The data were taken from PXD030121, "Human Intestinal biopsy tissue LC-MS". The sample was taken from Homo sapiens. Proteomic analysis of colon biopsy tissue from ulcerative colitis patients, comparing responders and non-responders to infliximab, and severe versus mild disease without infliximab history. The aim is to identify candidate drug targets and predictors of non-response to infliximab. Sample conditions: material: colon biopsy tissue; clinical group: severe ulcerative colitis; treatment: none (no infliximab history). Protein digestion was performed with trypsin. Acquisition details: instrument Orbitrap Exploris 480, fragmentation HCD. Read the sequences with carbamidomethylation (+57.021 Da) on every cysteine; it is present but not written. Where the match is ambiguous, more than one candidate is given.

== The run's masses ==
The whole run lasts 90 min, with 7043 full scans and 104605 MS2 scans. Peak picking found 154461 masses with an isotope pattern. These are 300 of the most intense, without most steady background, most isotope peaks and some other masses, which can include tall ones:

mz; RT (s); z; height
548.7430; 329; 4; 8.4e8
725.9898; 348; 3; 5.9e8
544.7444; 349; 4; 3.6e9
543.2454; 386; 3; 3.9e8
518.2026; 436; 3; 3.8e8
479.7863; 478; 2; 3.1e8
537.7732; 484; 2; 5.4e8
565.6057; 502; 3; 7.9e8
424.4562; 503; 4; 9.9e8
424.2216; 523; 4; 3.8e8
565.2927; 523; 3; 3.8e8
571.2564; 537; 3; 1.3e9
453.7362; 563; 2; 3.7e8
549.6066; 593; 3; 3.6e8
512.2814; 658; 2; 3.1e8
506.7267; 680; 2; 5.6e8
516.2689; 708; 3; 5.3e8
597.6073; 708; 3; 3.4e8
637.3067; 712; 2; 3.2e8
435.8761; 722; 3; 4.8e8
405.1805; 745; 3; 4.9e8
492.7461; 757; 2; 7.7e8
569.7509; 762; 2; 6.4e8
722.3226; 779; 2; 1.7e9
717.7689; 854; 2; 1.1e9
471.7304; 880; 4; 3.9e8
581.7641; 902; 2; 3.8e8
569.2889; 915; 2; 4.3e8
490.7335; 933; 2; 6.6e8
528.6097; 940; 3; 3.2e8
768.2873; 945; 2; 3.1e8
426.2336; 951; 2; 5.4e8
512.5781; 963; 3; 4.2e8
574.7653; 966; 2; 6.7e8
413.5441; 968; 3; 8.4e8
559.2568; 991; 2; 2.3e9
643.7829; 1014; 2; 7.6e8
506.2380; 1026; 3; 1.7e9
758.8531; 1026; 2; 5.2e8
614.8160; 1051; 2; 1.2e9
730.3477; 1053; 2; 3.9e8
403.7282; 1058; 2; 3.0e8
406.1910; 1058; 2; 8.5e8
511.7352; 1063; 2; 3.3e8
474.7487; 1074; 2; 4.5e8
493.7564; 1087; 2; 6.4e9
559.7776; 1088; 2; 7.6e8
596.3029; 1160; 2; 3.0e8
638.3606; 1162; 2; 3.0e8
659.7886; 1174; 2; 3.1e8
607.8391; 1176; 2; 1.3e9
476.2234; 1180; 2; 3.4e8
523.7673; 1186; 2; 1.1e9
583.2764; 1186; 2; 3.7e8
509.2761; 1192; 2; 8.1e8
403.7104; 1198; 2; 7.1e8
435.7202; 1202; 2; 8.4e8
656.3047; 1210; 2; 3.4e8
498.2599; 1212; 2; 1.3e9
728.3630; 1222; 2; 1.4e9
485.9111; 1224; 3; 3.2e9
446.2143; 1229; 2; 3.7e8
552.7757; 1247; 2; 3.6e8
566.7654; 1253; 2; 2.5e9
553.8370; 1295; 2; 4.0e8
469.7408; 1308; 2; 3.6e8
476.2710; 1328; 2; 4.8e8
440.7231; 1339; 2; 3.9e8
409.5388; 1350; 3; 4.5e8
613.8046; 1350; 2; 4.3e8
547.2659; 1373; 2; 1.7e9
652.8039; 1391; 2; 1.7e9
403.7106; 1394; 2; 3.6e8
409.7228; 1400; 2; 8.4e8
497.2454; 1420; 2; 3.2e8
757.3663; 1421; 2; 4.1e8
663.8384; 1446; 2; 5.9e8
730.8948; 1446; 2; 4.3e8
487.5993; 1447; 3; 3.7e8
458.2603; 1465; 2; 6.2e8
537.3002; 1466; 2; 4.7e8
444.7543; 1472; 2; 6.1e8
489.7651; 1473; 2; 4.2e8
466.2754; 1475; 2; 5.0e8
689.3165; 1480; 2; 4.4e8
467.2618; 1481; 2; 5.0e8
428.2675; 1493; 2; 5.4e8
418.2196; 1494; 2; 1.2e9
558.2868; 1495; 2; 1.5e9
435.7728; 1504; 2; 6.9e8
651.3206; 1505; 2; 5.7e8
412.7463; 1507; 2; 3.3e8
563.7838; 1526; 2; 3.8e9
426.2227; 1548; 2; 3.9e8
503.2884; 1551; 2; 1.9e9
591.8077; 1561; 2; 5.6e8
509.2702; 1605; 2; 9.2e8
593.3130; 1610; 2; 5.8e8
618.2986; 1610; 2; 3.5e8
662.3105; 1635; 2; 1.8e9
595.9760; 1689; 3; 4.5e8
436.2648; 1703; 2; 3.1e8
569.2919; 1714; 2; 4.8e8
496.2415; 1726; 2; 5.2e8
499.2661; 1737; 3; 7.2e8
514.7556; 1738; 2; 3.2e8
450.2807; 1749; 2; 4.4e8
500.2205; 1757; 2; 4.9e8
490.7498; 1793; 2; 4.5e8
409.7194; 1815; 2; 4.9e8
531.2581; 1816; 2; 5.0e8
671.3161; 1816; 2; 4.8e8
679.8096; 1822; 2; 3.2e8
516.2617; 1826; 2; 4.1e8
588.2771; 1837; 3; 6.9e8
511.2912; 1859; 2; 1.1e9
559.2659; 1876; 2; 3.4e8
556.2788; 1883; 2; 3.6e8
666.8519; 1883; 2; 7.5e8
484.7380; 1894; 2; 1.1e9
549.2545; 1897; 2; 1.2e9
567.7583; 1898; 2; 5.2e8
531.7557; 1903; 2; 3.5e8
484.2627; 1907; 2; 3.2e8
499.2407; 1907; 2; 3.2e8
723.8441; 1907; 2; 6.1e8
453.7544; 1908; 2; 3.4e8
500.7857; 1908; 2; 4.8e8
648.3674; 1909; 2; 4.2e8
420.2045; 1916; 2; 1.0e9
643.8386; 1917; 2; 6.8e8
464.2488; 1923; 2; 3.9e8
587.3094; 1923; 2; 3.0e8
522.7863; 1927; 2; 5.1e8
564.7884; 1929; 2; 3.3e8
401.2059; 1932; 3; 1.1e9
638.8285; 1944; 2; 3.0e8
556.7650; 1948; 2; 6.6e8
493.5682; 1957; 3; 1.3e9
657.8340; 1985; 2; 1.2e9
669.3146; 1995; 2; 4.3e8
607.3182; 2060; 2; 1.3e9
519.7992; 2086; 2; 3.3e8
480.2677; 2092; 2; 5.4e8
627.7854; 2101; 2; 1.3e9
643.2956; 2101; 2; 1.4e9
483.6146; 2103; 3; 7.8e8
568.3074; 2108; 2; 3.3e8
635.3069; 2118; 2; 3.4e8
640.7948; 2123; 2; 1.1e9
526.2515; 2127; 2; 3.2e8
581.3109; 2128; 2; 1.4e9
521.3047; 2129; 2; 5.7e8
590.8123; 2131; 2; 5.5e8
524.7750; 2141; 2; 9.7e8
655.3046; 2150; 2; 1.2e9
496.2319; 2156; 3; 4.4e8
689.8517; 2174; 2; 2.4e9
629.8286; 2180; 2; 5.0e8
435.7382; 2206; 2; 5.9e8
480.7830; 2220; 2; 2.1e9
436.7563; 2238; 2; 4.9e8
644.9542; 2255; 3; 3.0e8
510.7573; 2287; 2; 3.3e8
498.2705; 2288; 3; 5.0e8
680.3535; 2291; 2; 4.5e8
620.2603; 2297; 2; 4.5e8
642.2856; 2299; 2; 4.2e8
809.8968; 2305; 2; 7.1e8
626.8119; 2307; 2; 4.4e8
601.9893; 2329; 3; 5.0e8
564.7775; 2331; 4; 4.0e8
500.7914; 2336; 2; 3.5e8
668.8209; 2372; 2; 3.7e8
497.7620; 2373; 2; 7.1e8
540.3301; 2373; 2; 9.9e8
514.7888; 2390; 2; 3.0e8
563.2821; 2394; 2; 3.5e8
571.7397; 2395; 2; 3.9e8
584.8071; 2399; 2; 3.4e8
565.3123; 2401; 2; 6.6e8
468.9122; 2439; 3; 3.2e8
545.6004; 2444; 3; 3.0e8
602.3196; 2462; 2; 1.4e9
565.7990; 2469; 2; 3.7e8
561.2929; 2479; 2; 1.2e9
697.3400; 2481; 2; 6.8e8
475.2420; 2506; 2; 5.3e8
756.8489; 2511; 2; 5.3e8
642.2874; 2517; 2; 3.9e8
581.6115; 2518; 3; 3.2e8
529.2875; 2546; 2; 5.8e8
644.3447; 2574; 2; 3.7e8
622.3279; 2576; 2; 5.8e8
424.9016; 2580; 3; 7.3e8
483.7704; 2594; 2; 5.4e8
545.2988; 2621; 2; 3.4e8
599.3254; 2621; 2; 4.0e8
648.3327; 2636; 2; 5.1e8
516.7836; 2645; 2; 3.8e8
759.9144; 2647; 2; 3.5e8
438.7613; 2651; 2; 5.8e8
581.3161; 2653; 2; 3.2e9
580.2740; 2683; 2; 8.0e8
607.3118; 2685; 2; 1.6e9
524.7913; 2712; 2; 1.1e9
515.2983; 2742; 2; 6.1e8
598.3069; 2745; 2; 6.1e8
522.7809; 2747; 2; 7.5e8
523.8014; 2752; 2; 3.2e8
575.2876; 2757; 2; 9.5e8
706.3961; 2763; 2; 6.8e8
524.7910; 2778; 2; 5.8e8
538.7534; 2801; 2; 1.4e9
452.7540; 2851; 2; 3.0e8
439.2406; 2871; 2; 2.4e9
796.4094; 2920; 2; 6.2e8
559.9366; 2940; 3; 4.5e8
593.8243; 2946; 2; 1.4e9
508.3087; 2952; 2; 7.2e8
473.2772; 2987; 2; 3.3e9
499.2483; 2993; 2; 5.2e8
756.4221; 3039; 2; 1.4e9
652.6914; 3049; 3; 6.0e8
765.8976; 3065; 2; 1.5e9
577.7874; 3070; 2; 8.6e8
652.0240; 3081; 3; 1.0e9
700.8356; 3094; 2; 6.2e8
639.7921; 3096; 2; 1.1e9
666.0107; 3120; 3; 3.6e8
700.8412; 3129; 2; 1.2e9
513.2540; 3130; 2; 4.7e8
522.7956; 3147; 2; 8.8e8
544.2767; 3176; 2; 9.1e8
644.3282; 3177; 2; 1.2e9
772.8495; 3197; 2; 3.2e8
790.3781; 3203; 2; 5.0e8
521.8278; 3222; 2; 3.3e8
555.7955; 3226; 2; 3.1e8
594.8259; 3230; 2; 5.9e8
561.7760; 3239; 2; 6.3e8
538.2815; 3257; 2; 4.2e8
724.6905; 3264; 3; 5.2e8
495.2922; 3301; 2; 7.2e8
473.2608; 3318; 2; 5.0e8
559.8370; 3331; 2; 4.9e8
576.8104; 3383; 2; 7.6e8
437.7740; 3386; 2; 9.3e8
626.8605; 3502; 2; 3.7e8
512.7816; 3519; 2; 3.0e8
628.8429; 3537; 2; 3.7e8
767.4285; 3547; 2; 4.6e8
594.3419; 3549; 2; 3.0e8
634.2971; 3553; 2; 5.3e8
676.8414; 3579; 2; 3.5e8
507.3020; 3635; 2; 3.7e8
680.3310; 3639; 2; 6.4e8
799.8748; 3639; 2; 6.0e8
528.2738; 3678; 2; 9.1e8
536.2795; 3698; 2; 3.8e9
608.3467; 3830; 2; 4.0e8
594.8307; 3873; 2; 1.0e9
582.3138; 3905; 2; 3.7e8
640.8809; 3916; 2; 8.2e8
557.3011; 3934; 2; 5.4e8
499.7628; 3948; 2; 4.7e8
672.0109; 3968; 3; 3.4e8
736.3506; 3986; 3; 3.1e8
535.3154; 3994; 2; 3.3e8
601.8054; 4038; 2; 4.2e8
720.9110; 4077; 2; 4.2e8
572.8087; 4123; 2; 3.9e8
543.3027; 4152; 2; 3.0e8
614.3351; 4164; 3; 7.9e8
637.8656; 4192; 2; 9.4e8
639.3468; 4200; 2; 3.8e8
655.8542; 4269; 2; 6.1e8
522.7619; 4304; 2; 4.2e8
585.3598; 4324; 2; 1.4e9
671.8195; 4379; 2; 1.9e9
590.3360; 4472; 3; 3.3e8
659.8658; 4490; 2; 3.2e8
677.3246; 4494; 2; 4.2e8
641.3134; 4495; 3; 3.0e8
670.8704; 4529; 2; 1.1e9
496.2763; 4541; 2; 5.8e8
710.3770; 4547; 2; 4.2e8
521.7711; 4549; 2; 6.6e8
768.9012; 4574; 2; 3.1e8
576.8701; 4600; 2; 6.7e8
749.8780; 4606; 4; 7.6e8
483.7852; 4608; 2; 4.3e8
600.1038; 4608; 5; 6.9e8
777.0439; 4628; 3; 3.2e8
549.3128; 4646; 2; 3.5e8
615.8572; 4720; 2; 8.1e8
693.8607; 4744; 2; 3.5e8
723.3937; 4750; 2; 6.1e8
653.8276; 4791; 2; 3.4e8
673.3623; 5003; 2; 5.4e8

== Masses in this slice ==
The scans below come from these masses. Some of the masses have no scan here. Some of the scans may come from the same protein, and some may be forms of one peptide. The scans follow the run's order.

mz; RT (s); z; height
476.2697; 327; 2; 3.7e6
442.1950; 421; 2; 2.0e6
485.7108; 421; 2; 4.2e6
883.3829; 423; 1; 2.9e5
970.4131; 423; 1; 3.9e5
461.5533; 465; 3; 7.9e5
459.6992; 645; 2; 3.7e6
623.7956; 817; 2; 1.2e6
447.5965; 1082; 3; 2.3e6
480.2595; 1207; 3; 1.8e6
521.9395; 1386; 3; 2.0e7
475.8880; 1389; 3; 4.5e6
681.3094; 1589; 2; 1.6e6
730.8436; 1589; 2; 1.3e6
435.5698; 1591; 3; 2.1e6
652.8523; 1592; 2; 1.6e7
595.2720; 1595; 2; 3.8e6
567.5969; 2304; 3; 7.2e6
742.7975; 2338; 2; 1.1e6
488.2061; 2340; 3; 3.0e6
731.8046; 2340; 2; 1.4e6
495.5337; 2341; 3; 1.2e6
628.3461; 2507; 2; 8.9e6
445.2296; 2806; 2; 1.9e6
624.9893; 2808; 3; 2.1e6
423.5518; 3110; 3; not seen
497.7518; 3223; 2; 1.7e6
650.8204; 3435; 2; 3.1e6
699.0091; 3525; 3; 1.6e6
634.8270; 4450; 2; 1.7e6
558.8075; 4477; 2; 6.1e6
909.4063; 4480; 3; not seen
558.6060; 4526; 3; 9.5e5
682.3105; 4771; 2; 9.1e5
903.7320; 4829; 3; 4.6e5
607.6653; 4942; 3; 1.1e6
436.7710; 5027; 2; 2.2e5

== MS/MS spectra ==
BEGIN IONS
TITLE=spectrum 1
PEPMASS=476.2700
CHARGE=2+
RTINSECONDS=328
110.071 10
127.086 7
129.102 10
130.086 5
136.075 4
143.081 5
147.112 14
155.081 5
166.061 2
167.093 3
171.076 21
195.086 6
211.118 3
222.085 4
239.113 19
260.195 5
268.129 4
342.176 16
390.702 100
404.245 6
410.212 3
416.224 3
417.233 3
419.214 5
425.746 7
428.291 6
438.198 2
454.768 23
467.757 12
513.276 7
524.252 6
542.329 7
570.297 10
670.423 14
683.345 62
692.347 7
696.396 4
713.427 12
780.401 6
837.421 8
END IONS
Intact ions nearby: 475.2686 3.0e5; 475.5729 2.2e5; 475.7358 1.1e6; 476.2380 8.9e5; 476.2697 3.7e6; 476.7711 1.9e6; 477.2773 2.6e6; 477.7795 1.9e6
Matches:
#1 THK(carb)NPALK (prob. 0.90)
Ion assignments:
* 147.112 = y1 +K
* 260.195 = y2 +L
* 428.291 = y4 +PA
* 542.329 = y5 +N
* 713.427 = y6 +K(carb)
* 425.746 = y7²⁺ +H
* 239.113 = b2 +TH
* 410.212 = b3 +K(carb)
* 524.252 = b4 +N
* 692.347 = b6 +PA
* 129.102 = y1-H2O
* 130.086 = y1-NH3
* 696.396 = y6-NH3
* 417.233 = y7-NH3²⁺
* 211.118 = a2
* 467.757 = parent-NH3²⁺
* 110.071 = H immonium

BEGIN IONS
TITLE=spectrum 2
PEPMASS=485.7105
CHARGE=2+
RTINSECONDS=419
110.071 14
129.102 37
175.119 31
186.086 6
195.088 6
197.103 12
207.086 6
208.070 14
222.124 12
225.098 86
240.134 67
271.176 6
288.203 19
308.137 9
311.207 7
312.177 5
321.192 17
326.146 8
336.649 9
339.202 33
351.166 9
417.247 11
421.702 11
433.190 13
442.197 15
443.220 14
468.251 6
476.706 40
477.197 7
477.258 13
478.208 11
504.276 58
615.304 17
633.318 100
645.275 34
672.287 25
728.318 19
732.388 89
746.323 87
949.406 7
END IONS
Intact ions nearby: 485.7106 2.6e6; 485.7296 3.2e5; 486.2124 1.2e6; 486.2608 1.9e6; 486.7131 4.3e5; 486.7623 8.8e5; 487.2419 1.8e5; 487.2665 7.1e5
Matches:
#1 SHTSDMHR (prob. 0.99)
Ion assignments:
* 175.119 = y1 +R
* 312.177 = y2 +H
* 443.220 = y3 +M
* 645.275 = y5 +SD
* 746.323 = y6 +T
* 442.197 = y7²⁺ +H
* 225.098 = b2 +SH
* 326.146 = b3 +T
* 728.318 = y6-H2O
* 433.190 = y7-H2O²⁺
* 207.086 = b2-H2O
* 308.137 = b3-H2O
* 197.103 = a2
* 476.706 = parent-H2O²⁺
* 477.197 = parent-NH3²⁺
* 110.071 = H immonium

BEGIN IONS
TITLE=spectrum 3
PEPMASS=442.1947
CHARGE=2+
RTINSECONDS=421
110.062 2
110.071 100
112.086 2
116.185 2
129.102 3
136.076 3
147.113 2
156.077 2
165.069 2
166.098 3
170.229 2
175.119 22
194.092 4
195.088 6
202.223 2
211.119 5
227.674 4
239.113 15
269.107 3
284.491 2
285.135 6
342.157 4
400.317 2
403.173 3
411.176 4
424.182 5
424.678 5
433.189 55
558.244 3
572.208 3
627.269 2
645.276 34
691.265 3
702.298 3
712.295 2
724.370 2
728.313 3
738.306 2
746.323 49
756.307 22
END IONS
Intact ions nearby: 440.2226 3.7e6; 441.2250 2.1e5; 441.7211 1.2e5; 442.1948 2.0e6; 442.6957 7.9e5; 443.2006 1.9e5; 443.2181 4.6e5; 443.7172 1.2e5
Relative to scan 2, the neutral mass is about 87.03 Da lighter. The two peak together, so the shorter may have broken off the longer in the ion source. Recurring here: scan 2's y1, y5 and y6. Moved by the same mass: that scan's b3 to 239.113 (b2 here).
Matches:
#1 HTSDMHR (prob. 0.98)
Ion assignments:
* 175.119 = y1 +R
* 558.244 = y4 +DMH
* 645.276 = y5 +S
* 746.323 = y6 +T
* 239.113 = b2 +HT
* 572.208 = b5 +SDM
* 627.269 = y5-H2O
* 728.313 = y6-H2O
* 691.265 = b6-H2O
* 211.119 = a2
* 433.189 = parent-H2O²⁺
* 269.107 = int MH
* 110.071 = H immonium
* 112.086 = R-NH3 immonium

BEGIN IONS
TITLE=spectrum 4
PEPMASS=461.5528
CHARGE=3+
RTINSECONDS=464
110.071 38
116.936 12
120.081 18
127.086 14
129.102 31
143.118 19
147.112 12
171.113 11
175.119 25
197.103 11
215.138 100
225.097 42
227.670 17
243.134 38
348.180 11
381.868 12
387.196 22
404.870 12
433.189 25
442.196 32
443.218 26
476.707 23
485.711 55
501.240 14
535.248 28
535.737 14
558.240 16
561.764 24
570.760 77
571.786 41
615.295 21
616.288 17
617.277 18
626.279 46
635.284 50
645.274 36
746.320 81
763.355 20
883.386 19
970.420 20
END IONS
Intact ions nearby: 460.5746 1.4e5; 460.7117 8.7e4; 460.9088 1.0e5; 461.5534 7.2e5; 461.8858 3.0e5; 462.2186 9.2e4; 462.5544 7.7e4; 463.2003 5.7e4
Against scan 2, the neutral mass is about 412.23 Da heavier. The peaks in common include scan 2's y1, y3, y5, y6 and y7²⁺.
Matches:
#1 LEAVSHTSDMHR (prob. 0.99)
Ion assignments:
* 175.119 = y1 +R
* 443.218 = y3 +MH
* 558.240 = y4 +D
* 645.274 = y5 +S
* 746.320 = y6 +T
* 883.386 = y7 +H
* 442.196 = y7²⁺
* 970.420 = y8 +S
* 485.711 = y8²⁺
* 535.248 = y9²⁺ +V
* 570.760 = y10²⁺ +A
* 635.284 = y11²⁺ +E
* 243.134 = b2 +LE
* 433.189 = y7-H2O²⁺
* 476.707 = y8-H2O²⁺
* 561.764 = y10-H2O²⁺
* 626.279 = y11-H2O²⁺
* 215.138 = a2
* 143.118 = int AV-CO
* 171.113 = int AV
* 197.103 = int SH-CO
* 225.097 = int SH
* 110.071 = H immonium

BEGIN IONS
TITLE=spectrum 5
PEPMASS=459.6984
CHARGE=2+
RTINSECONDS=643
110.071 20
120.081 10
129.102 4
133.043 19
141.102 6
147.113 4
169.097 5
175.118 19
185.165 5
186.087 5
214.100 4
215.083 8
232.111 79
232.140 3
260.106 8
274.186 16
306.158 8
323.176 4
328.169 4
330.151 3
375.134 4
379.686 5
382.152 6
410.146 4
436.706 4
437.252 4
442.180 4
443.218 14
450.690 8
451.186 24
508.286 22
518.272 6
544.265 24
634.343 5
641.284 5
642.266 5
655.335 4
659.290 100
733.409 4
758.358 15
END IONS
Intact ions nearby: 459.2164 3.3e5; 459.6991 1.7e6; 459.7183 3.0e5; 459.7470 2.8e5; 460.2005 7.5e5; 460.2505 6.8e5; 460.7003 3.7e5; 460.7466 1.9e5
Matches:
#1 CVHSQCK (prob. 0.50)
Ion assignments:
* 147.113 = y1 +K
* 659.290 = y5
* 330.151 = y5²⁺
* 758.358 = y6 +V
* 379.686 = y6²⁺
* 260.106 = b2 +CV
* 129.102 = y1-H2O
* 641.284 = y5-H2O
* 642.266 = y5-NH3
* 133.043 = a1
* 232.111 = a2
* 450.690 = parent-H2O²⁺
* 451.186 = parent-NH3²⁺
* 110.071 = H immonium

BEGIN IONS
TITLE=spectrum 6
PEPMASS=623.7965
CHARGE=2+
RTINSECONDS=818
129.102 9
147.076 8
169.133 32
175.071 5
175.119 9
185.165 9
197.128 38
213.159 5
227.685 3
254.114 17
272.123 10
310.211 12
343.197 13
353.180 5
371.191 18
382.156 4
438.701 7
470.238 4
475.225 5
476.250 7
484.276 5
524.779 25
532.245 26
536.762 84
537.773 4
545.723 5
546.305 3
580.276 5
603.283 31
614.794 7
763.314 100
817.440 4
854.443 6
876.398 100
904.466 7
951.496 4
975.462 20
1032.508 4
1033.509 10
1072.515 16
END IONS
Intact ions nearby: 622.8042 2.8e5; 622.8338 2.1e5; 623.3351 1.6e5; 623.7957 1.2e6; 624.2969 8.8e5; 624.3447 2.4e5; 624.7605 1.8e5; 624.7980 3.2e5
Matches:
#1 SSPVQQGPGM(ox)SR (prob. 0.70)
Ion assignments:
* 175.119 = y1 +R
* 876.398 = y8
* 438.701 = y8²⁺
* 975.462 = y9 +V
* 1072.515 = y10 +P
* 536.762 = y10²⁺
* 580.276 = y11²⁺ +S
* 175.071 = b2 +SS
* 272.123 = b3 +P
* 371.191 = b4 +V
* 254.114 = b3-H2O
* 353.180 = b4-H2O
* 147.076 = a2
* 343.197 = a4
* 614.794 = parent-H2O²⁺
* 169.133 = int PV-CO
* 197.128 = int PV

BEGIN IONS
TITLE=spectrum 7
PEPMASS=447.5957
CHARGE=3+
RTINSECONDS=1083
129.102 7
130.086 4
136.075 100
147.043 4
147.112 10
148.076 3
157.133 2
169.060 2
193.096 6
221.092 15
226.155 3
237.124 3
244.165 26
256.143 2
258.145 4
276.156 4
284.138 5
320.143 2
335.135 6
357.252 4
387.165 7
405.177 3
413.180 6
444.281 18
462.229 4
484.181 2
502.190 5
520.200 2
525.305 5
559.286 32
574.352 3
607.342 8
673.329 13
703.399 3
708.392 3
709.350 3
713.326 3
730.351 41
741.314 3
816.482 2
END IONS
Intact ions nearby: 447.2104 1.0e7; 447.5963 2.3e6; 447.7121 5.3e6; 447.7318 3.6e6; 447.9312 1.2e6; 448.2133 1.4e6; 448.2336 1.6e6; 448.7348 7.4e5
Matches:
#1 KEPAVLELEGKK (prob. 0.90)
Ion assignments:
* 147.112 = y1 +K
* 574.352 = y5
* 703.399 = y6 +E
* 816.482 = y7 +L
* 258.145 = b2 +KE
* 525.305 = b5 +PAV
* 129.102 = y1-H2O
* 130.086 = y1-NH3
Looks chimeric with: YGNPWEK (2+, m/z 447.21): b2 221.092, y2 276.156, b3 335.135, y4 559.286, y5 673.329, y6 730.351

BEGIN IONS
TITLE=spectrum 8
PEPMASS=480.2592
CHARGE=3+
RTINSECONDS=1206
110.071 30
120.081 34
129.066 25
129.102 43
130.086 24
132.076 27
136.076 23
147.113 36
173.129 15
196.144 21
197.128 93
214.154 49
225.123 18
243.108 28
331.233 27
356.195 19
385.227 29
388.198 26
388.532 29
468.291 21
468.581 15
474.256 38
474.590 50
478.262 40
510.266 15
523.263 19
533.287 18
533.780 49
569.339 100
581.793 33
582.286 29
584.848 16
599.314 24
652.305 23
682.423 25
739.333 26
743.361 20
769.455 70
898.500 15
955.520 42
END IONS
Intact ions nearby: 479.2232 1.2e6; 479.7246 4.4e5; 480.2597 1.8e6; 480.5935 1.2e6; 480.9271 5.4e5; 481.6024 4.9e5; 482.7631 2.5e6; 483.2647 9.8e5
Matches:
#1 QINQGESITHALK (prob. 0.99)
Ion assignments:
* 147.113 = y1 +K
* 331.233 = y3 +AL
* 468.291 = y4 +H
* 569.339 = y5 +T
* 682.423 = y6 +I
* 769.455 = y7 +S
* 385.227 = y7²⁺
* 898.500 = y8 +E
* 955.520 = y9 +G
* 478.262 = y9²⁺
* 599.314 = y11²⁺ +NQ
* 356.195 = b3 +QIN
* 129.102 = y1-H2O
* 130.086 = y1-NH3
* 533.287 = y10-H2O²⁺
* 533.780 = y10-NH3²⁺
* 225.123 = b2-NH3
* 523.263 = b5-H2O
* 652.305 = b6-H2O
* 739.333 = b7-H2O
* 214.154 = a2
* 474.256 = parent-H2O³⁺
* 243.108 = int NQ
* 110.071 = H immonium
* 474.590 = parent-H2O³⁺ 13C

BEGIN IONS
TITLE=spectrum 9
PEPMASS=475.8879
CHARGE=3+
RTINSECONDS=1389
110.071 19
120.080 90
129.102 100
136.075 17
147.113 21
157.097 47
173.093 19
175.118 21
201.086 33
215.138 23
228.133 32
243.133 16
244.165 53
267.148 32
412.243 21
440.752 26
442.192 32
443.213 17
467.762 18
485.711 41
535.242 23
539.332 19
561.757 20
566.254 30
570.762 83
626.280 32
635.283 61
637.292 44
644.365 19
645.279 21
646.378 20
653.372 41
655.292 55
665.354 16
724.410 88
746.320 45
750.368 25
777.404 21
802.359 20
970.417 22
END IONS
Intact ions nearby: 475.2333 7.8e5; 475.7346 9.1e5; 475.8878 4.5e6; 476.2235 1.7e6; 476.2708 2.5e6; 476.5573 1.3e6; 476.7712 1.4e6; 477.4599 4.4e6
Relative to scan 4, the neutral mass is about 43.01 Da heavier. Recurring here: that scan's y5, y6, y7²⁺, y8, y8²⁺, y9²⁺, y10²⁺ and y11²⁺.
Matches:
#1 (carb)-LEAVSHTSDMHR (prob. 0.90)
Ion assignments:
* 175.118 = y1 +R
* 443.213 = y3 +MH
* 645.279 = y5 +SD
* 746.320 = y6 +T
* 442.192 = y7²⁺ +H
* 970.417 = y8 +S
* 485.711 = y8²⁺
* 535.242 = y9²⁺ +V
* 570.762 = y10²⁺ +A
* 635.283 = y11²⁺ +E
* 157.097 = b1 +(carb)-L
* 626.280 = b11²⁺
* 561.757 = y10-H2O²⁺
* 129.102 = a1
* 173.093 = int EA-CO
* 201.086 = int EA
* 110.071 = H immonium

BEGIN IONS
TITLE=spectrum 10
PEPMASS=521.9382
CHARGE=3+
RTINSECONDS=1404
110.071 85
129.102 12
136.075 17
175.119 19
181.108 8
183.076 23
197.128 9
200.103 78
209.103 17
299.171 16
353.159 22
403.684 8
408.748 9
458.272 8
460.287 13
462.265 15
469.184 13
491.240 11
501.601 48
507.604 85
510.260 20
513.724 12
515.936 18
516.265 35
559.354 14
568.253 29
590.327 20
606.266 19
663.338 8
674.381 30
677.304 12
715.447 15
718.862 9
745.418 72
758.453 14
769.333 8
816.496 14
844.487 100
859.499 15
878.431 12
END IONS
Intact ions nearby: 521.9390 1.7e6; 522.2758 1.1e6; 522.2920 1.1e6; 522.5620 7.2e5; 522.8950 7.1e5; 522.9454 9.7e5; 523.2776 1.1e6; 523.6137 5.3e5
Matches:
#1 HAEMVHTGLK(carb)LER (prob. 0.85)
Ion assignments:
* 175.119 = y1 +R
* 758.453 = y6
* 859.499 = y7 +T
* 209.103 = b2 +HA
* 469.184 = b4 +EM
* 568.253 = b5 +V
* 353.159 = b6²⁺ +H
* 403.684 = b7²⁺ +T
* 181.108 = a2
* 515.936 = parent-H2O³⁺
* 516.265 = parent-NH3³⁺
* 110.071 = H immonium

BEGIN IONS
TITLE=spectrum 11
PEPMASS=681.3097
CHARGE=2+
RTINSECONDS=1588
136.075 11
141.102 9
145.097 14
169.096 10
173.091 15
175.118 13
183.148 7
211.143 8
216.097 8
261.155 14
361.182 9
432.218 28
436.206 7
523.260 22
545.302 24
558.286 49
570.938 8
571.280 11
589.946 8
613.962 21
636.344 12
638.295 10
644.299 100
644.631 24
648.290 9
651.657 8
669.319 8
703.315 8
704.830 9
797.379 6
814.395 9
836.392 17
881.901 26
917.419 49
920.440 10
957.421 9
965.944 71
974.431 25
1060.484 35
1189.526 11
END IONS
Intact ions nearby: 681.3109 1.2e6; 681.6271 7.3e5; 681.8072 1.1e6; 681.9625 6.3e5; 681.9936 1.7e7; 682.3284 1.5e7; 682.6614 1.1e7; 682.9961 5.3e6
Matches:
#1 TASQCQQPAENK (prob. 0.90)
Ion assignments:
* 261.155 = y2 +NK
* 558.286 = y5 +PAE
* 814.395 = y7 +QQ
* 974.431 = y8 +C
* 1189.526 = y10 +SQ
* 173.091 = b2 +TA
* 669.319 = y6-NH3
* 797.379 = y7-NH3
* 145.097 = a2

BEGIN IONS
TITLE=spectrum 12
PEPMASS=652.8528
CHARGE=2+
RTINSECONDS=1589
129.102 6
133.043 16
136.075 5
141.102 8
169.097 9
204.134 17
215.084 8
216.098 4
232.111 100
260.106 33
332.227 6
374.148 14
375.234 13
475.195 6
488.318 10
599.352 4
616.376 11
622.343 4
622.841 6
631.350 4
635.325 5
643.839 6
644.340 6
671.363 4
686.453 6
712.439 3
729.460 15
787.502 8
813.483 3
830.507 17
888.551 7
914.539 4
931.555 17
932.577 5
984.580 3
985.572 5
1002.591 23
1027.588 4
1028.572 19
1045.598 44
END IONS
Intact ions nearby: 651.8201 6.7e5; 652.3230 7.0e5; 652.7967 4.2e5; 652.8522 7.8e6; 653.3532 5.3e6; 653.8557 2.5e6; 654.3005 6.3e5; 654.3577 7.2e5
Matches:
#1 CVNTTLQIK(carb)GK (prob. 0.90)
Ion assignments:
* 204.134 = y2 +GK
* 375.234 = y3 +K(carb)
* 488.318 = y4 +I
* 616.376 = y5 +Q
* 729.460 = y6 +L
* 830.507 = y7 +T
* 931.555 = y8 +T
* 1045.598 = y9 +N
* 260.106 = b2 +CV
* 374.148 = b3 +N
* 475.195 = b4 +T
* 129.102 = y1-H2O
* 599.352 = y5-NH3
* 712.439 = y6-NH3
* 813.483 = y7-NH3
* 1027.588 = y9-H2O
* 1028.572 = y9-NH3
* 133.043 = a1
* 232.111 = a2
* 644.340 = parent-NH3²⁺
* 216.098 = int NT

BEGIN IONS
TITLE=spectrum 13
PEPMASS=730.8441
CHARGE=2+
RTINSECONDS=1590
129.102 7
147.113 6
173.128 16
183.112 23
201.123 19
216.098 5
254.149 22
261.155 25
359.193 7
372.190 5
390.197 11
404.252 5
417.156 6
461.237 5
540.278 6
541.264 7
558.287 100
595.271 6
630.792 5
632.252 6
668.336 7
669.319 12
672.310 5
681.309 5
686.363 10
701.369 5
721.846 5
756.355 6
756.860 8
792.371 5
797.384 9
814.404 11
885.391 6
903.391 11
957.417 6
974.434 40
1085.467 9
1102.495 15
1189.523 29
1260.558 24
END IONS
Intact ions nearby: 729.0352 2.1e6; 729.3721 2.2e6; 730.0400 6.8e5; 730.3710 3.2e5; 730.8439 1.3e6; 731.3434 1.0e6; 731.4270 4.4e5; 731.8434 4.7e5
Relative to scan 11, this peptide measures about 99.07 Da heavier. The two peak together, so the shorter may have broken off the longer in the ion source. The peaks in common include that scan's y2, y5, y7, y8 and y10.
Matches:
#1 VTASQCQQPAENK (prob. 0.99)
Ion assignments:
* 147.113 = y1 +K
* 261.155 = y2 +N
* 390.197 = y3 +E
* 461.237 = y4 +A
* 558.287 = y5 +P
* 814.404 = y7 +QQ
* 974.434 = y8 +C
* 1102.495 = y9 +Q
* 1189.523 = y10 +S
* 595.271 = y10²⁺
* 1260.558 = y11 +A
* 630.792 = y11²⁺
* 681.309 = y12²⁺ +T
* 201.123 = b2 +VT
* 359.193 = b4 +AS
* 903.391 = b8
* 129.102 = y1-H2O
* 372.190 = y3-H2O
* 540.278 = y5-H2O
* 541.264 = y5-NH3
* 668.336 = y6-H2O
* 669.319 = y6-NH3
* 797.384 = y7-NH3
* 957.417 = y8-NH3
* 1085.467 = y9-NH3
* 672.310 = y12-H2O²⁺
* 183.112 = b2-H2O
* 254.149 = b3-H2O
* 885.391 = b8-H2O
* 173.128 = a2
* 721.846 = parent-H2O²⁺
* 216.098 = int SQ
* 417.156 = int QCQ

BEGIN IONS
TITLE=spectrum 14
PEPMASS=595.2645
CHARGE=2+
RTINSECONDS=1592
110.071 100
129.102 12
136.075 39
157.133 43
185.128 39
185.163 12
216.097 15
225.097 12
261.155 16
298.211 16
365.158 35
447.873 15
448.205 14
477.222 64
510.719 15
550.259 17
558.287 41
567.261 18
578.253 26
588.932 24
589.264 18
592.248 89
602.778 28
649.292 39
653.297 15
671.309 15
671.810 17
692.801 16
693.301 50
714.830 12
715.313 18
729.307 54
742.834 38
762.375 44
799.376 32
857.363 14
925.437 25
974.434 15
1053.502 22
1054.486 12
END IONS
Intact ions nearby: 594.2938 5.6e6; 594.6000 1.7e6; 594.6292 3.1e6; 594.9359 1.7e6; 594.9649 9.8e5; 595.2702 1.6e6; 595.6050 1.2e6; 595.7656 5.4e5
Against scan 11, the neutral mass is about 172.09 Da lighter. Recurring here: that scan's y2, y5 and y8.
Matches:
#1 SQCQQPAENK (prob. 0.65)
Ion assignments:
* 261.155 = y2 +NK
* 558.287 = y5 +PAE
* 974.434 = y8 +CQQ
* 216.097 = b2 +SQ
* 129.102 = y1-H2O

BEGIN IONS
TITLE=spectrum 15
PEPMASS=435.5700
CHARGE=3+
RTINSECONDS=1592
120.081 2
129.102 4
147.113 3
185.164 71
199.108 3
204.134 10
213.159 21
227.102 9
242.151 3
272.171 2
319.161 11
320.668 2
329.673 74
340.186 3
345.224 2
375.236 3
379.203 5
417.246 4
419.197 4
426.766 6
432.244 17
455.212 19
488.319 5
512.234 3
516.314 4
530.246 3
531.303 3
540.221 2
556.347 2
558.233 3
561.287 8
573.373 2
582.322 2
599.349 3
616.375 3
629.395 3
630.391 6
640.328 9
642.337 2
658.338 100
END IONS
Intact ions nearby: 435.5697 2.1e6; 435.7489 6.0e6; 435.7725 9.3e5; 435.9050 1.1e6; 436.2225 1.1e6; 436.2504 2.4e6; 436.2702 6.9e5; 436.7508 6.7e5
Matches:
#1 CVNTTLQIK(carb)GK (prob. 0.35)
Ion assignments:
* 147.113 = y1 +K
* 204.134 = y2 +G
* 375.236 = y3 +K(carb)
* 488.319 = y4 +I
* 616.375 = y5 +Q
* 129.102 = y1-H2O
* 599.349 = y5-NH3
* 558.233 = b5-H2O

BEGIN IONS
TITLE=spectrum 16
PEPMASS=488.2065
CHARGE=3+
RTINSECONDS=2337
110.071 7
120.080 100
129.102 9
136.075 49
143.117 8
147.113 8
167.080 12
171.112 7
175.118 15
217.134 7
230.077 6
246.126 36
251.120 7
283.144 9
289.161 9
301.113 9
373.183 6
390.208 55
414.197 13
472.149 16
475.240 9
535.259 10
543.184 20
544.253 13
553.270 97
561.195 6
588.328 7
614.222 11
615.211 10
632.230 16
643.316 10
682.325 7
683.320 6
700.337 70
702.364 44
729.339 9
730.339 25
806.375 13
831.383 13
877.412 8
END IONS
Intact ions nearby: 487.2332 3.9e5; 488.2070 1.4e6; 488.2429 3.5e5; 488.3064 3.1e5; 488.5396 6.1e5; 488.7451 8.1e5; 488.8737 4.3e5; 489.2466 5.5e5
Matches:
#1 EMNDAAMFYTNR (prob. 0.99)
Ion assignments:
* 175.118 = y1 +R
* 289.161 = y2 +N
* 390.208 = y3 +T
* 553.270 = y4 +Y
* 700.337 = y5 +F
* 831.383 = y6 +M
* 561.195 = b5
* 632.230 = b6 +A
* 373.183 = y3-NH3
* 535.259 = y4-H2O
* 682.325 = y5-H2O
* 683.320 = y5-NH3
* 472.149 = b4-H2O
* 543.184 = b5-H2O
* 614.222 = b6-H2O
* 615.211 = b6-NH3
* 230.077 = int ND
* 301.113 = int NDA
* 120.080 = F immonium
* 136.075 = Y immonium

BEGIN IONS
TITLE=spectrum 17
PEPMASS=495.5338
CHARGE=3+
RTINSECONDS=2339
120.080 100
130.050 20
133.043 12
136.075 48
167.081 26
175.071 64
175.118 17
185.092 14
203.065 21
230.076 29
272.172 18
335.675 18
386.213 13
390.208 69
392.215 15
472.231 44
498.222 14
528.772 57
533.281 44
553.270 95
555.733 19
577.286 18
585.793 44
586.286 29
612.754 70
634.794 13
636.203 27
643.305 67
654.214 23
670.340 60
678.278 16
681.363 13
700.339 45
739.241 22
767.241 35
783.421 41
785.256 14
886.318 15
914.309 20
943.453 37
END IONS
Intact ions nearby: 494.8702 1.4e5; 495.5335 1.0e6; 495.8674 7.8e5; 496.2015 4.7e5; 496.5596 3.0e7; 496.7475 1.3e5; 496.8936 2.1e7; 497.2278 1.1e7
Relative to scan 16, this peptide measures about 21.98 Da heavier. The peaks in common include that scan's y1, y3, y4 and y5. Moved by the same mass: scan 16's b6 to 654.214.
Matches:
#1 EMNDAAMFYTNR with a sodium ion in place of a proton (+21.982 Da); the site is not settled (prob. 0.90)
Ion assignments:
* 175.118 = y1 +R
* 390.208 = y3 +TN
* 553.270 = y4 +Y
* 700.339 = y5 +F
* 555.733 = y9²⁺
* 612.754 = y10²⁺ +N
* 678.278 = y11²⁺ +M
* 654.214 = b6
* 785.256 = b7 +M
* 636.203 = b6-H2O
* 767.241 = b7-H2O
* 914.309 = b8-H2O
* 120.080 = F immonium
* 136.075 = Y immonium

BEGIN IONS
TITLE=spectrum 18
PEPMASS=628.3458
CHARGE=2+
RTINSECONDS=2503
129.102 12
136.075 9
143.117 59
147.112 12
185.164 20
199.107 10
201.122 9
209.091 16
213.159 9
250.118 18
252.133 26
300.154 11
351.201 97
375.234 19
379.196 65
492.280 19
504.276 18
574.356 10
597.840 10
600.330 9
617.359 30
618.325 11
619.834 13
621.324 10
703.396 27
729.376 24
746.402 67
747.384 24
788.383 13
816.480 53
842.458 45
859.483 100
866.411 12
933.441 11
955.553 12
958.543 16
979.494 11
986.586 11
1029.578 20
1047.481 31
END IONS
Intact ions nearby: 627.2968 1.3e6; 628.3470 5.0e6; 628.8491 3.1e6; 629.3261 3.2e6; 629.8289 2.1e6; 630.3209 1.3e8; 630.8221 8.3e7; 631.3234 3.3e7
Matches:
#1 EPAVLELEGK(carb)K (prob. 0.90)
Ion assignments:
* 147.112 = y1 +K
* 375.234 = y3 +GK(carb)
* 504.276 = y4 +E
* 617.359 = y5 +L
* 746.402 = y6 +E
* 859.483 = y7 +L
* 129.102 = y1-H2O
* 600.330 = y5-NH3
* 729.376 = y6-NH3
* 842.458 = y7-NH3
* 209.091 = b2-H2O
* 379.196 = b4-H2O
* 492.280 = b5-H2O
* 621.324 = b6-H2O
* 199.107 = a2
* 619.834 = parent-NH3²⁺
* 185.164 = int VL-CO
* 213.159 = int VL
* 300.154 = int LEG

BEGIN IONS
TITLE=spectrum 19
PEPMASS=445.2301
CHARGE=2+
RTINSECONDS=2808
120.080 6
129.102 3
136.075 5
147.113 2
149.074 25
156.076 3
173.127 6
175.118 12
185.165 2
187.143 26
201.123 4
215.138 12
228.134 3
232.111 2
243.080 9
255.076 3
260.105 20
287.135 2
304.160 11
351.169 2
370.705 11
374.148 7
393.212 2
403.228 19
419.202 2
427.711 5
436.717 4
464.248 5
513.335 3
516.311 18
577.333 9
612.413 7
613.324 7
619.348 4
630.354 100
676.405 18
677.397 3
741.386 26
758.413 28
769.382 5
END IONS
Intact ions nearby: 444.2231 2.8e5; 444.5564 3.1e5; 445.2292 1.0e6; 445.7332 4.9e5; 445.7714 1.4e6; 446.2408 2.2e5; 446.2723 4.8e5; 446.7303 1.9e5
Matches:
#1 MQNLVER (prob. 0.99)
Ion assignments:
* 175.118 = y1 +R
* 304.160 = y2 +E
* 403.228 = y3 +V
* 516.311 = y4 +L
* 630.354 = y5 +N
* 758.413 = y6 +Q
* 260.105 = b2 +MQ
* 374.148 = b3 +N
* 287.135 = y2-NH3
* 613.324 = y5-NH3
* 741.386 = y6-NH3
* 370.705 = y6-H2O²⁺
* 243.080 = b2-NH3
* 232.111 = a2
* 436.717 = parent-NH3²⁺
* 228.134 = int NL

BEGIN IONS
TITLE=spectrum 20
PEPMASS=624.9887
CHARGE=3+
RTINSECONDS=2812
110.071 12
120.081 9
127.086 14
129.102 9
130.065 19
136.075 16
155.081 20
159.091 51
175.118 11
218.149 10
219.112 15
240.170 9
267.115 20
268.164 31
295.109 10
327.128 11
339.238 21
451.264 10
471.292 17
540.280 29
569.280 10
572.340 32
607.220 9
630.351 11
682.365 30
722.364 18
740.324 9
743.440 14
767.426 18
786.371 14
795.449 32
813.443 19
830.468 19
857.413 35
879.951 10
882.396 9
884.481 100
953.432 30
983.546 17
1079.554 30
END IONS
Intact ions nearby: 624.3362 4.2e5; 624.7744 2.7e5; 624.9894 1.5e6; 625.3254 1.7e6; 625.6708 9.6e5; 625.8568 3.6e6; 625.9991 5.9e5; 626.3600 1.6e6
Matches:
#1 EFHTTGLAWSK(carb)TGPVAK (prob. 0.40)
Ion assignments:
* 218.149 = y2 +AK
* 471.292 = y5 +GPV
* 572.340 = y6 +T
* 743.440 = y7 +K(carb)
* 830.468 = y8 +S
* 786.371 = b7
* 857.413 = b8 +A
* 129.102 = y1-H2O
* 813.443 = y8-NH3
* 268.164 = int PVA
* 110.071 = H immonium
* 120.081 = F immonium
* 159.091 = W immonium

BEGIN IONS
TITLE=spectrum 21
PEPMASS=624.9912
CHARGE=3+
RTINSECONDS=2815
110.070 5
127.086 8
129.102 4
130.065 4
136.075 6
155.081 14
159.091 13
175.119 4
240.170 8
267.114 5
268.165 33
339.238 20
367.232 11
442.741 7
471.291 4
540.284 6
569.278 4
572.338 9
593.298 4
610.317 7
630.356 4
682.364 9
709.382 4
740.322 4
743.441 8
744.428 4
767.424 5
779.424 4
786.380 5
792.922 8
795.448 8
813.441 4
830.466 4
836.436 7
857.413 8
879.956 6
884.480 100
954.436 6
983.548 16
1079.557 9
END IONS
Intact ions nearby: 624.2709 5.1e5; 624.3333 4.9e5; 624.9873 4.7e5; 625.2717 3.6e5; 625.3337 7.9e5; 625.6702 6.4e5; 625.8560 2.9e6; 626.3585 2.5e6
Matches:
#1 EFHTTGLAWSK(carb)TGPVAK (prob. 0.40)
Ion assignments:
* 471.291 = y5
* 572.338 = y6 +T
* 743.441 = y7 +K(carb)
* 830.466 = y8 +S
* 786.380 = b7
* 857.413 = b8 +A
* 129.102 = y1-H2O
* 813.441 = y8-NH3
* 110.070 = H immonium
* 159.091 = W immonium

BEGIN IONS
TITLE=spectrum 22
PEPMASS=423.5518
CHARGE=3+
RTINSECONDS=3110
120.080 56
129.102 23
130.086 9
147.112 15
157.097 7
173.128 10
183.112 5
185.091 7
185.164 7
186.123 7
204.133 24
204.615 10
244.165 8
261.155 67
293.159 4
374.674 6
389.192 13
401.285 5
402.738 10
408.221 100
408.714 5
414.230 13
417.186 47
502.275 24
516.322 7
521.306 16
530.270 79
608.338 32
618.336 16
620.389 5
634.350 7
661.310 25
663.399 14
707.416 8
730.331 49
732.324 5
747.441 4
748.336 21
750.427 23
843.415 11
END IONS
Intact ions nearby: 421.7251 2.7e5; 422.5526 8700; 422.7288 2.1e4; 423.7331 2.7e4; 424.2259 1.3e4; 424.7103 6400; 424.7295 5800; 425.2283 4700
Matches:
#1 CSSRAVSIFNK (prob. 0.99)
Ion assignments:
* 147.112 = y1 +K
* 261.155 = y2 +N
* 408.221 = y3 +F
* 204.615 = y3²⁺
* 521.306 = y4 +I
* 608.338 = y5 +S
* 661.310 = b6
* 748.336 = b7 +S
* 374.674 = b7²⁺
* 129.102 = y1-H2O
* 130.086 = y1-NH3
* 730.331 = b7-H2O
* 843.415 = b8-H2O
* 120.080 = F immonium

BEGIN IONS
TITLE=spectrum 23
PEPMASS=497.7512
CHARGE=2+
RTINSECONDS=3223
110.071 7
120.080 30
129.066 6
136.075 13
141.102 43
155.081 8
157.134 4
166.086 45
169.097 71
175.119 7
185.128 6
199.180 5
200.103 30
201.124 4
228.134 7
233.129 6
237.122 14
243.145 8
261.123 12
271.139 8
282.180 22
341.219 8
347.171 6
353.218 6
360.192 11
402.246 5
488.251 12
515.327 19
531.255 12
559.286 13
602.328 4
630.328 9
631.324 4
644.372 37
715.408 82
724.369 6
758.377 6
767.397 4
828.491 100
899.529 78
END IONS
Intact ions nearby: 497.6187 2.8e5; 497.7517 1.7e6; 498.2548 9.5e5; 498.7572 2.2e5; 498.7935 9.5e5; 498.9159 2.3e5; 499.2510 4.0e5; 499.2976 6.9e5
Matches:
#1 AGAAPYVQAF (prob. 0.99)
Ion assignments:
* 166.086 = y1 +F
* 237.122 = y2 +A
* 724.369 = y6
* 129.066 = b2 +AG
* 200.103 = b3 +A
* 271.139 = b4 +A
* 531.255 = b6 +PY
* 630.328 = b7 +V
* 758.377 = b8 +Q
* 347.171 = y3-H2O
* 243.145 = a4
* 602.328 = a7
* 360.192 = int PYV
* 488.251 = int PYVQ
* 559.286 = int PYVQA
* 120.080 = F immonium
* 136.075 = Y immonium

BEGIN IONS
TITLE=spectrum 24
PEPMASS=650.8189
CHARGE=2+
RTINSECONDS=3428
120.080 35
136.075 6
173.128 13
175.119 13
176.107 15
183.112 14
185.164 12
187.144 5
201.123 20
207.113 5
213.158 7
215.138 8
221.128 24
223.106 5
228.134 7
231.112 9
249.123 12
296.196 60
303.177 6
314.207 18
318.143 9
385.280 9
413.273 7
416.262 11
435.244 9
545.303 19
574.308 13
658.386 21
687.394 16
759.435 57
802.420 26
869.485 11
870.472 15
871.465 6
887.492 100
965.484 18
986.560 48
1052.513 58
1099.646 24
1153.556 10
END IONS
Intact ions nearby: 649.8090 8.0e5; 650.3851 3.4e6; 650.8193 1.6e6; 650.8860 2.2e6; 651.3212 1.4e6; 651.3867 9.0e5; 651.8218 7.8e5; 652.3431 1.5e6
Matches:
#1 FTSYDINWVR (prob. 0.99)
Ion assignments:
* 175.119 = y1 +R
* 574.308 = y4 +NWV
* 687.394 = y5 +I
* 802.420 = y6 +D
* 965.484 = y7 +Y
* 1052.513 = y8 +S
* 1153.556 = y9 +T
* 249.123 = b2 +FT
* 231.112 = b2-H2O
* 318.143 = b3-H2O
* 221.128 = a2
* 120.080 = F immonium
* 136.075 = Y immonium

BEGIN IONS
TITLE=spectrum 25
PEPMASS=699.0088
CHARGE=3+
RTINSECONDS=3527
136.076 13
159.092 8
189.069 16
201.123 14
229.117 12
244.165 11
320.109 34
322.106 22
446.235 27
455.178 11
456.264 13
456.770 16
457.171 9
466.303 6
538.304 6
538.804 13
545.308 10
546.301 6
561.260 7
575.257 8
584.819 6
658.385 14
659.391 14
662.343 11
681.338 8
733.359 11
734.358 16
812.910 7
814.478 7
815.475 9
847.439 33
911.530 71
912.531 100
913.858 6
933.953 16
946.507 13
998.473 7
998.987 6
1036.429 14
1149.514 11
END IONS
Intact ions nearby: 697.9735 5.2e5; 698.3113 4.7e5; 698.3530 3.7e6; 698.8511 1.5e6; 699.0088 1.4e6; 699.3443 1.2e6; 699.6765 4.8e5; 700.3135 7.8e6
Matches:
#1 VENQENVSNLVIEDTELK with a sodium ion in place of a proton (+21.982 Da) (unlocalised) (prob. 0.40)
Ion assignments:
* 734.358 = y6
* 847.439 = y7 +I
* 946.507 = y8 +V
* 812.910 = y14²⁺
* 933.953 = y16²⁺ +NQ
* 998.473 = y17²⁺ +E
* 229.117 = b2 +VE
* 1036.429 = b9
* 1149.514 = b10 +L
* 201.123 = a2

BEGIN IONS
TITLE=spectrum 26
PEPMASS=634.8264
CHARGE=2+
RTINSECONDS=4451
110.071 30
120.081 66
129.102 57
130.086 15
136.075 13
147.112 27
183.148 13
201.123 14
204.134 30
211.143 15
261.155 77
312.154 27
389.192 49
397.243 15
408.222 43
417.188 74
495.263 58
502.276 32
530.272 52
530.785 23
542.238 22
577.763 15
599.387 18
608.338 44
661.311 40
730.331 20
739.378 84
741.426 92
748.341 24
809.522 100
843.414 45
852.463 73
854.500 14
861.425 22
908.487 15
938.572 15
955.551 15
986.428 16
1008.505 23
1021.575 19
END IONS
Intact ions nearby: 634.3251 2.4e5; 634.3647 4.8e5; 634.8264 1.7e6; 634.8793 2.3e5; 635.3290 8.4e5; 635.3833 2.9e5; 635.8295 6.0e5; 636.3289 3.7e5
Same neutral mass as scan 22, in a different charge state, but 22 min later. Recurring here: that scan's b6, b7, y1, y2, y3 and y5.
Matches:
#1 CSSRAVSIFNK (prob. 0.99)
Ion assignments:
* 147.112 = y1 +K
* 261.155 = y2 +N
* 408.222 = y3 +F
* 608.338 = y5 +SI
* 1021.575 = y9
* 661.311 = b6
* 748.341 = b7 +S
* 861.425 = b8 +I
* 129.102 = y1-H2O
* 130.086 = y1-NH3
* 730.331 = b7-H2O
* 843.414 = b8-H2O
* 120.081 = F immonium

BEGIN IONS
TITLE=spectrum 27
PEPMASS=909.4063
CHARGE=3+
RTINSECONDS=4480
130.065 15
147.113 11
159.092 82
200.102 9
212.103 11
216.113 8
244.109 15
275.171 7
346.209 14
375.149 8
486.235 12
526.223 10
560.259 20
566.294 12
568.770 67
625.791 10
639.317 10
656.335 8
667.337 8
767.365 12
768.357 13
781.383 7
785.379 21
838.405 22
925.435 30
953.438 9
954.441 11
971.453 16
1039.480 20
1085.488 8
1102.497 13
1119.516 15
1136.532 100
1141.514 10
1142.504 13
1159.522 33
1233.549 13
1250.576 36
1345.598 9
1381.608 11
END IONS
Matches:
#1 QATGQGLEWMGWMNPNSGNTGYAQK (prob. 0.99)
Ion assignments:
* 147.113 = y1 +K
* 275.171 = y2 +Q
* 346.209 = y3 +A
* 566.294 = y5 +GY
* 667.337 = y6 +T
* 781.383 = y7 +N
* 838.405 = y8 +G
* 925.435 = y9 +S
* 1039.480 = y10 +N
* 1136.532 = y11 +P
* 568.770 = y11²⁺
* 1250.576 = y12 +N
* 625.791 = y12²⁺
* 1381.608 = y13 +M
* 200.102 = b2 +QA
* 486.235 = b5 +TGQ
* 656.335 = b7 +GL
* 785.379 = b8 +E
* 971.453 = b9 +W
* 1102.497 = b10 +M
* 1159.522 = b11 +G
* 1345.598 = b12 +W
* 1119.516 = y11-NH3
* 560.259 = y11-NH3²⁺
* 1233.549 = y12-NH3
* 526.223 = b6-NH3
* 767.365 = b8-H2O
* 768.357 = b8-NH3
* 953.438 = b9-H2O
* 1141.514 = b11-H2O
* 212.103 = int NP
* 216.113 = int GW-CO
* 244.109 = int GW
* 375.149 = int WMG
* 159.092 = W immonium

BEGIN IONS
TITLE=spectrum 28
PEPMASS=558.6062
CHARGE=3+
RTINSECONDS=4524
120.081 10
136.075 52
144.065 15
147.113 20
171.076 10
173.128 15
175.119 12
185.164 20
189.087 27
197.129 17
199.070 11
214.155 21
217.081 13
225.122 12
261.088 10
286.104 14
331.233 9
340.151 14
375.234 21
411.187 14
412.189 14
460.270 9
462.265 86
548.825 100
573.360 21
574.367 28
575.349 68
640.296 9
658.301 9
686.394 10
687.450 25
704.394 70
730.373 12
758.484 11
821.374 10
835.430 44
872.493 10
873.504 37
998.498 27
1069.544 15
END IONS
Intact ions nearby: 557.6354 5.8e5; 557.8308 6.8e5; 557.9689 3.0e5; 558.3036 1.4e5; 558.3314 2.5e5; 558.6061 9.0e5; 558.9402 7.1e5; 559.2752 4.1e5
Matches:
#1 N(deam)TSISTAYMELSSLR (prob. 0.90)
Ion assignments:
* 175.119 = y1 +R
* 375.234 = y3 +SL
* 462.265 = y4 +S
* 575.349 = y5 +L
* 704.394 = y6 +E
* 835.430 = y7 +M
* 998.498 = y8 +Y
* 1069.544 = y9 +A
* 217.081 = b2 +N(deam)T
* 199.070 = b2-H2O
* 286.104 = b3-H2O
* 658.301 = b7-H2O
* 821.374 = b8-H2O
* 189.087 = a2
* 261.088 = int ME
* 136.075 = Y immonium

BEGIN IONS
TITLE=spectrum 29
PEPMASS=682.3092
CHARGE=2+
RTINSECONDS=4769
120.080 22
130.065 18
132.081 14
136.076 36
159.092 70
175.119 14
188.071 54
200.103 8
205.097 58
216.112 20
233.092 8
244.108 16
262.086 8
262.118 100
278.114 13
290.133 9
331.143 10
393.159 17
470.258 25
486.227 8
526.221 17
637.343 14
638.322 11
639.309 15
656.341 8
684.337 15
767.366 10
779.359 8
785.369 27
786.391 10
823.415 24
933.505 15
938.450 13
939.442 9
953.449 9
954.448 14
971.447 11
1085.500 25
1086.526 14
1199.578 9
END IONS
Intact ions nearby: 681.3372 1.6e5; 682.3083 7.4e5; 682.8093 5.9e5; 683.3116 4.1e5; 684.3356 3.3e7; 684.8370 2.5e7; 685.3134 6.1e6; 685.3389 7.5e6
Against scan 27, this peptide measures about 1362.59 Da lighter. The peaks in common include that scan's b2, b5, b7, b8 and b9.
Matches:
#1 QATGQGLEWMGW (prob. 0.99)
Ion assignments:
* 205.097 = y1 +W
* 262.118 = y2 +G
* 393.159 = y3 +M
* 200.103 = b2 +QA
* 486.227 = b5 +TGQ
* 656.341 = b7 +GL
* 785.369 = b8 +E
* 971.447 = b9 +W
* 244.108 = y2-H2O
* 526.221 = b6-NH3
* 638.322 = b7-H2O
* 639.309 = b7-NH3
* 767.366 = b8-H2O
* 953.449 = b9-H2O
* 954.448 = b9-NH3
* 159.092 = W immonium

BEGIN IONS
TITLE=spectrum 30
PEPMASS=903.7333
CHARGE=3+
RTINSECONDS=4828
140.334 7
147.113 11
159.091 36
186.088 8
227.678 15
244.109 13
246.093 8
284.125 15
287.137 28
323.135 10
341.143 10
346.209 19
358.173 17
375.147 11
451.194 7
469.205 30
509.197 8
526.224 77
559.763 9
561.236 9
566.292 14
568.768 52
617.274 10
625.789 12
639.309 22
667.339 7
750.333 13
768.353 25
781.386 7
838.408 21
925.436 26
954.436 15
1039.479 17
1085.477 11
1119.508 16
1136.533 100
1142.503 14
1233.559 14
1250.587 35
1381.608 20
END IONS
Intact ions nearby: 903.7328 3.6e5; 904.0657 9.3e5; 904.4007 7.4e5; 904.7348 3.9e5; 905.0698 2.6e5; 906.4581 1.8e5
Relative to scan 27, the neutral mass is about 17.02 Da lighter. The peaks in common include scan 27's y8, y9, y10, y11, y11²⁺, y12, y12²⁺ and y13. Shifted by that mass: scan 27's b5 to 469.205, b7 to 639.309, b8 to 768.353, b9 to 954.436, b10 to 1085.477.
Matches:
#1 (pyro)-QATGQGLEWMGWMNPNSGNTGYAQK (prob. 0.99)
Ion assignments:
* 147.113 = y1 +K
* 346.209 = y3 +AQ
* 566.292 = y5 +GY
* 667.339 = y6 +T
* 781.386 = y7 +N
* 838.408 = y8 +G
* 925.436 = y9 +S
* 1039.479 = y10 +N
* 1136.533 = y11 +P
* 568.768 = y11²⁺
* 1250.587 = y12 +N
* 625.789 = y12²⁺
* 1381.608 = y13 +M
* 284.125 = b3 +(pyro)-QAT
* 341.143 = b4 +G
* 469.205 = b5 +Q
* 526.224 = b6 +G
* 639.309 = b7 +L
* 768.353 = b8 +E
* 954.436 = b9 +W
* 1085.477 = b10 +M
* 1142.503 = b11 +G
* 1119.508 = y11-NH3
* 559.763 = y11-H2O²⁺
* 1233.559 = y12-NH3
* 617.274 = y12-NH3²⁺
* 323.135 = b4-H2O
* 451.194 = b5-H2O
* 509.197 = b6-NH3
* 750.333 = b8-H2O
* 186.088 = int GQ
* 244.109 = int GW
* 246.093 = int MN
* 287.137 = int TGQ
* 358.173 = int ATGQ
* 375.147 = int WMG
* 159.091 = W immonium

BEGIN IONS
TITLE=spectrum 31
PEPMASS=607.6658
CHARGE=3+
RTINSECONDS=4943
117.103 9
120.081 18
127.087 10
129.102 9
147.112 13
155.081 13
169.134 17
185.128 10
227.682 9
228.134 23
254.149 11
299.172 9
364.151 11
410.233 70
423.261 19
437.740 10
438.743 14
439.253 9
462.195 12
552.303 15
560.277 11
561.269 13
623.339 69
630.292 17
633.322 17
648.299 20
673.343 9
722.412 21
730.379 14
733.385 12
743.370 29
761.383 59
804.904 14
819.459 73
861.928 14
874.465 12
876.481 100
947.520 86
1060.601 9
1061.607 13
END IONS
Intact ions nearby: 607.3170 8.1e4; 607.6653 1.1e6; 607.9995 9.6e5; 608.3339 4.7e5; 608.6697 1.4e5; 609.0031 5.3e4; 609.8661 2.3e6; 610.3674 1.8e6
Matches:
#1 VQAFDSLLAGPVAEYLK (prob. 0.99)
Ion assignments:
* 147.112 = y1 +K
* 423.261 = y3 +YL
* 552.303 = y4 +E
* 623.339 = y5 +A
* 722.412 = y6 +V
* 819.459 = y7 +P
* 410.233 = y7²⁺
* 876.481 = y8 +G
* 438.743 = y8²⁺
* 947.520 = y9 +A
* 1060.601 = y10 +L
* 228.134 = b2 +VQ
* 299.172 = b3 +A
* 561.269 = b5 +FD
* 648.299 = b6 +S
* 761.383 = b7 +L
* 874.465 = b8 +L
* 129.102 = y1-H2O
* 630.292 = b6-H2O
* 743.370 = b7-H2O
* 733.385 = a7
* 127.087 = int GP-CO
* 155.081 = int GP
* 185.128 = int LA
* 254.149 = int GPV
* 364.151 = int AEY
* 462.195 = int QAFD
* 120.081 = F immonium

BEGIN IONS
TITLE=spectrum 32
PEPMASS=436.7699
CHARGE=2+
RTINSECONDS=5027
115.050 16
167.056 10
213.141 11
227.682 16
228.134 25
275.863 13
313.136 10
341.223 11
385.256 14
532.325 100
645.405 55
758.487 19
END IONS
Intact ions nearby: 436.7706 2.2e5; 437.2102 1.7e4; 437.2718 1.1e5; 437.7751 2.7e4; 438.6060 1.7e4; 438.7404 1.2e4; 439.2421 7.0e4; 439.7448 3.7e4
Matches:
#1 NLIAKWK (prob. 0.55)
#2 NIQRLTK (prob. 0.20)
#3 NIGLTKAR (prob. 0.10)
The evidence is split between these peptides.
Ion assignments, assuming the first:
* 532.325 = y4
* 645.405 = y5 +I
* 758.487 = y6 +L
* 228.134 = b2 +NL
* 341.223 = b3 +I

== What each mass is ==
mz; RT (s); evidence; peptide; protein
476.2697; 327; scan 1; THK(carb)NPALK; CAP1
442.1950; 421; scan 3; HTSDMHR; CAP1
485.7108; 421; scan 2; SHTSDMHR; CAP1
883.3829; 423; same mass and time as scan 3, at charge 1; HTSDMHR; CAP1
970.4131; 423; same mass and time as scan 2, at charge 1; SHTSDMHR; CAP1
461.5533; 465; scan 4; LEAVSHTSDMHR; CAP1
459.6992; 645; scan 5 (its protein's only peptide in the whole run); CVHSQCK (uncertain); ZNFX1, if the peptide is right (rests on one peptide)
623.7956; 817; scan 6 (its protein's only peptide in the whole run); SSPVQQGPGM(ox)SR (uncertain); FRMPD3, if the peptide is right (rests on one peptide)
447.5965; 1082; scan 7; KEPAVLELEGKK; CAP1
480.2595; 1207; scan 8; QINQGESITHALK; CAP1
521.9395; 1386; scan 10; HAEMVHTGLK(carb)LER; CAP1
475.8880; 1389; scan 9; (carb)-LEAVSHTSDMHR; CAP1
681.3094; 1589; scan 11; TASQCQQPAENK; CAP1
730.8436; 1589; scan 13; VTASQCQQPAENK; CAP1
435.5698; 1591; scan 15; CVNTTLQIK(carb)GK (only a guess); CAP1, if the peptide is right
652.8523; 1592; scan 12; CVNTTLQIK(carb)GK; CAP1
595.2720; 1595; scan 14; SQCQQPAENK (uncertain); CAP1, if the peptide is right
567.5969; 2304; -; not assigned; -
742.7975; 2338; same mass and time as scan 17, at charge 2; EMNDAAMFYTNR with a sodium ion in place of a proton (+21.982 Da); the site is not settled; CAP1
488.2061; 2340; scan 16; EMNDAAMFYTNR; CAP1
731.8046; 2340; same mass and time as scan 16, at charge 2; EMNDAAMFYTNR; CAP1
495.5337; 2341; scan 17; EMNDAAMFYTNR with a sodium ion in place of a proton (+21.982 Da); the site is not settled; CAP1
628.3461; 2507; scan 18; EPAVLELEGK(carb)K; CAP1
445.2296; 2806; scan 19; MQNLVER; CAP1
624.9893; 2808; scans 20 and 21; EFHTTGLAWSK(carb)TGPVAK (only a guess); CAP1, if the peptide is right
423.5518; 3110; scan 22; CSSRAVSIFNK; HEATR3
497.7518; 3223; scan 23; AGAAPYVQAF; CAP1
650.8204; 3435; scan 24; FTSYDINWVR; IGHV1-8
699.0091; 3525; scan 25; VENQENVSNLVIEDTELK and a sodium ion in place of a proton (+21.982 Da), position not fixed by the fragments (only a guess); CAP1, if the peptide is right
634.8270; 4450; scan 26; CSSRAVSIFNK; HEATR3
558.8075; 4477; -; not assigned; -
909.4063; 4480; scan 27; QATGQGLEWMGWMNPNSGNTGYAQK; IGHV1-8
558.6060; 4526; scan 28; N(deam)TSISTAYMELSSLR; IGHV1-8
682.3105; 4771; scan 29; QATGQGLEWMGW; IGHV1-8
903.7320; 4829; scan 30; (pyro)-QATGQGLEWMGWMNPNSGNTGYAQK; IGHV1-8
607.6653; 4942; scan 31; VQAFDSLLAGPVAEYLK; CAP1
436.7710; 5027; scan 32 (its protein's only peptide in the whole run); NLIAKWK (uncertain); BUD31, if the peptide is right (rests on one peptide)

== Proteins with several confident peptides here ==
- Scans 1, 2, 3, 4, 7, 8, 9, 10, 11, 12, 13, 16, 17, 18, 19, 23 and 31: 15 peptides of Adenylyl cyclase-associated protein 1 (CAP1, Q01518). These scans cover residues 4-10, 18-29, 38-60, 72-84, 88-100, 156-167, 260-272, 280-287, 317-328 and 356-366 of its 475 residues. Scans 14, 15, 20, 21 and 25 may belong here too.
- Scans 24, 27, 28, 29 and 30: 4 peptides of Immunoglobulin heavy variable 1-8 (IGHV1-8, P0DP01). These scans cover residues 48-82 and 92-106 of its 117 residues.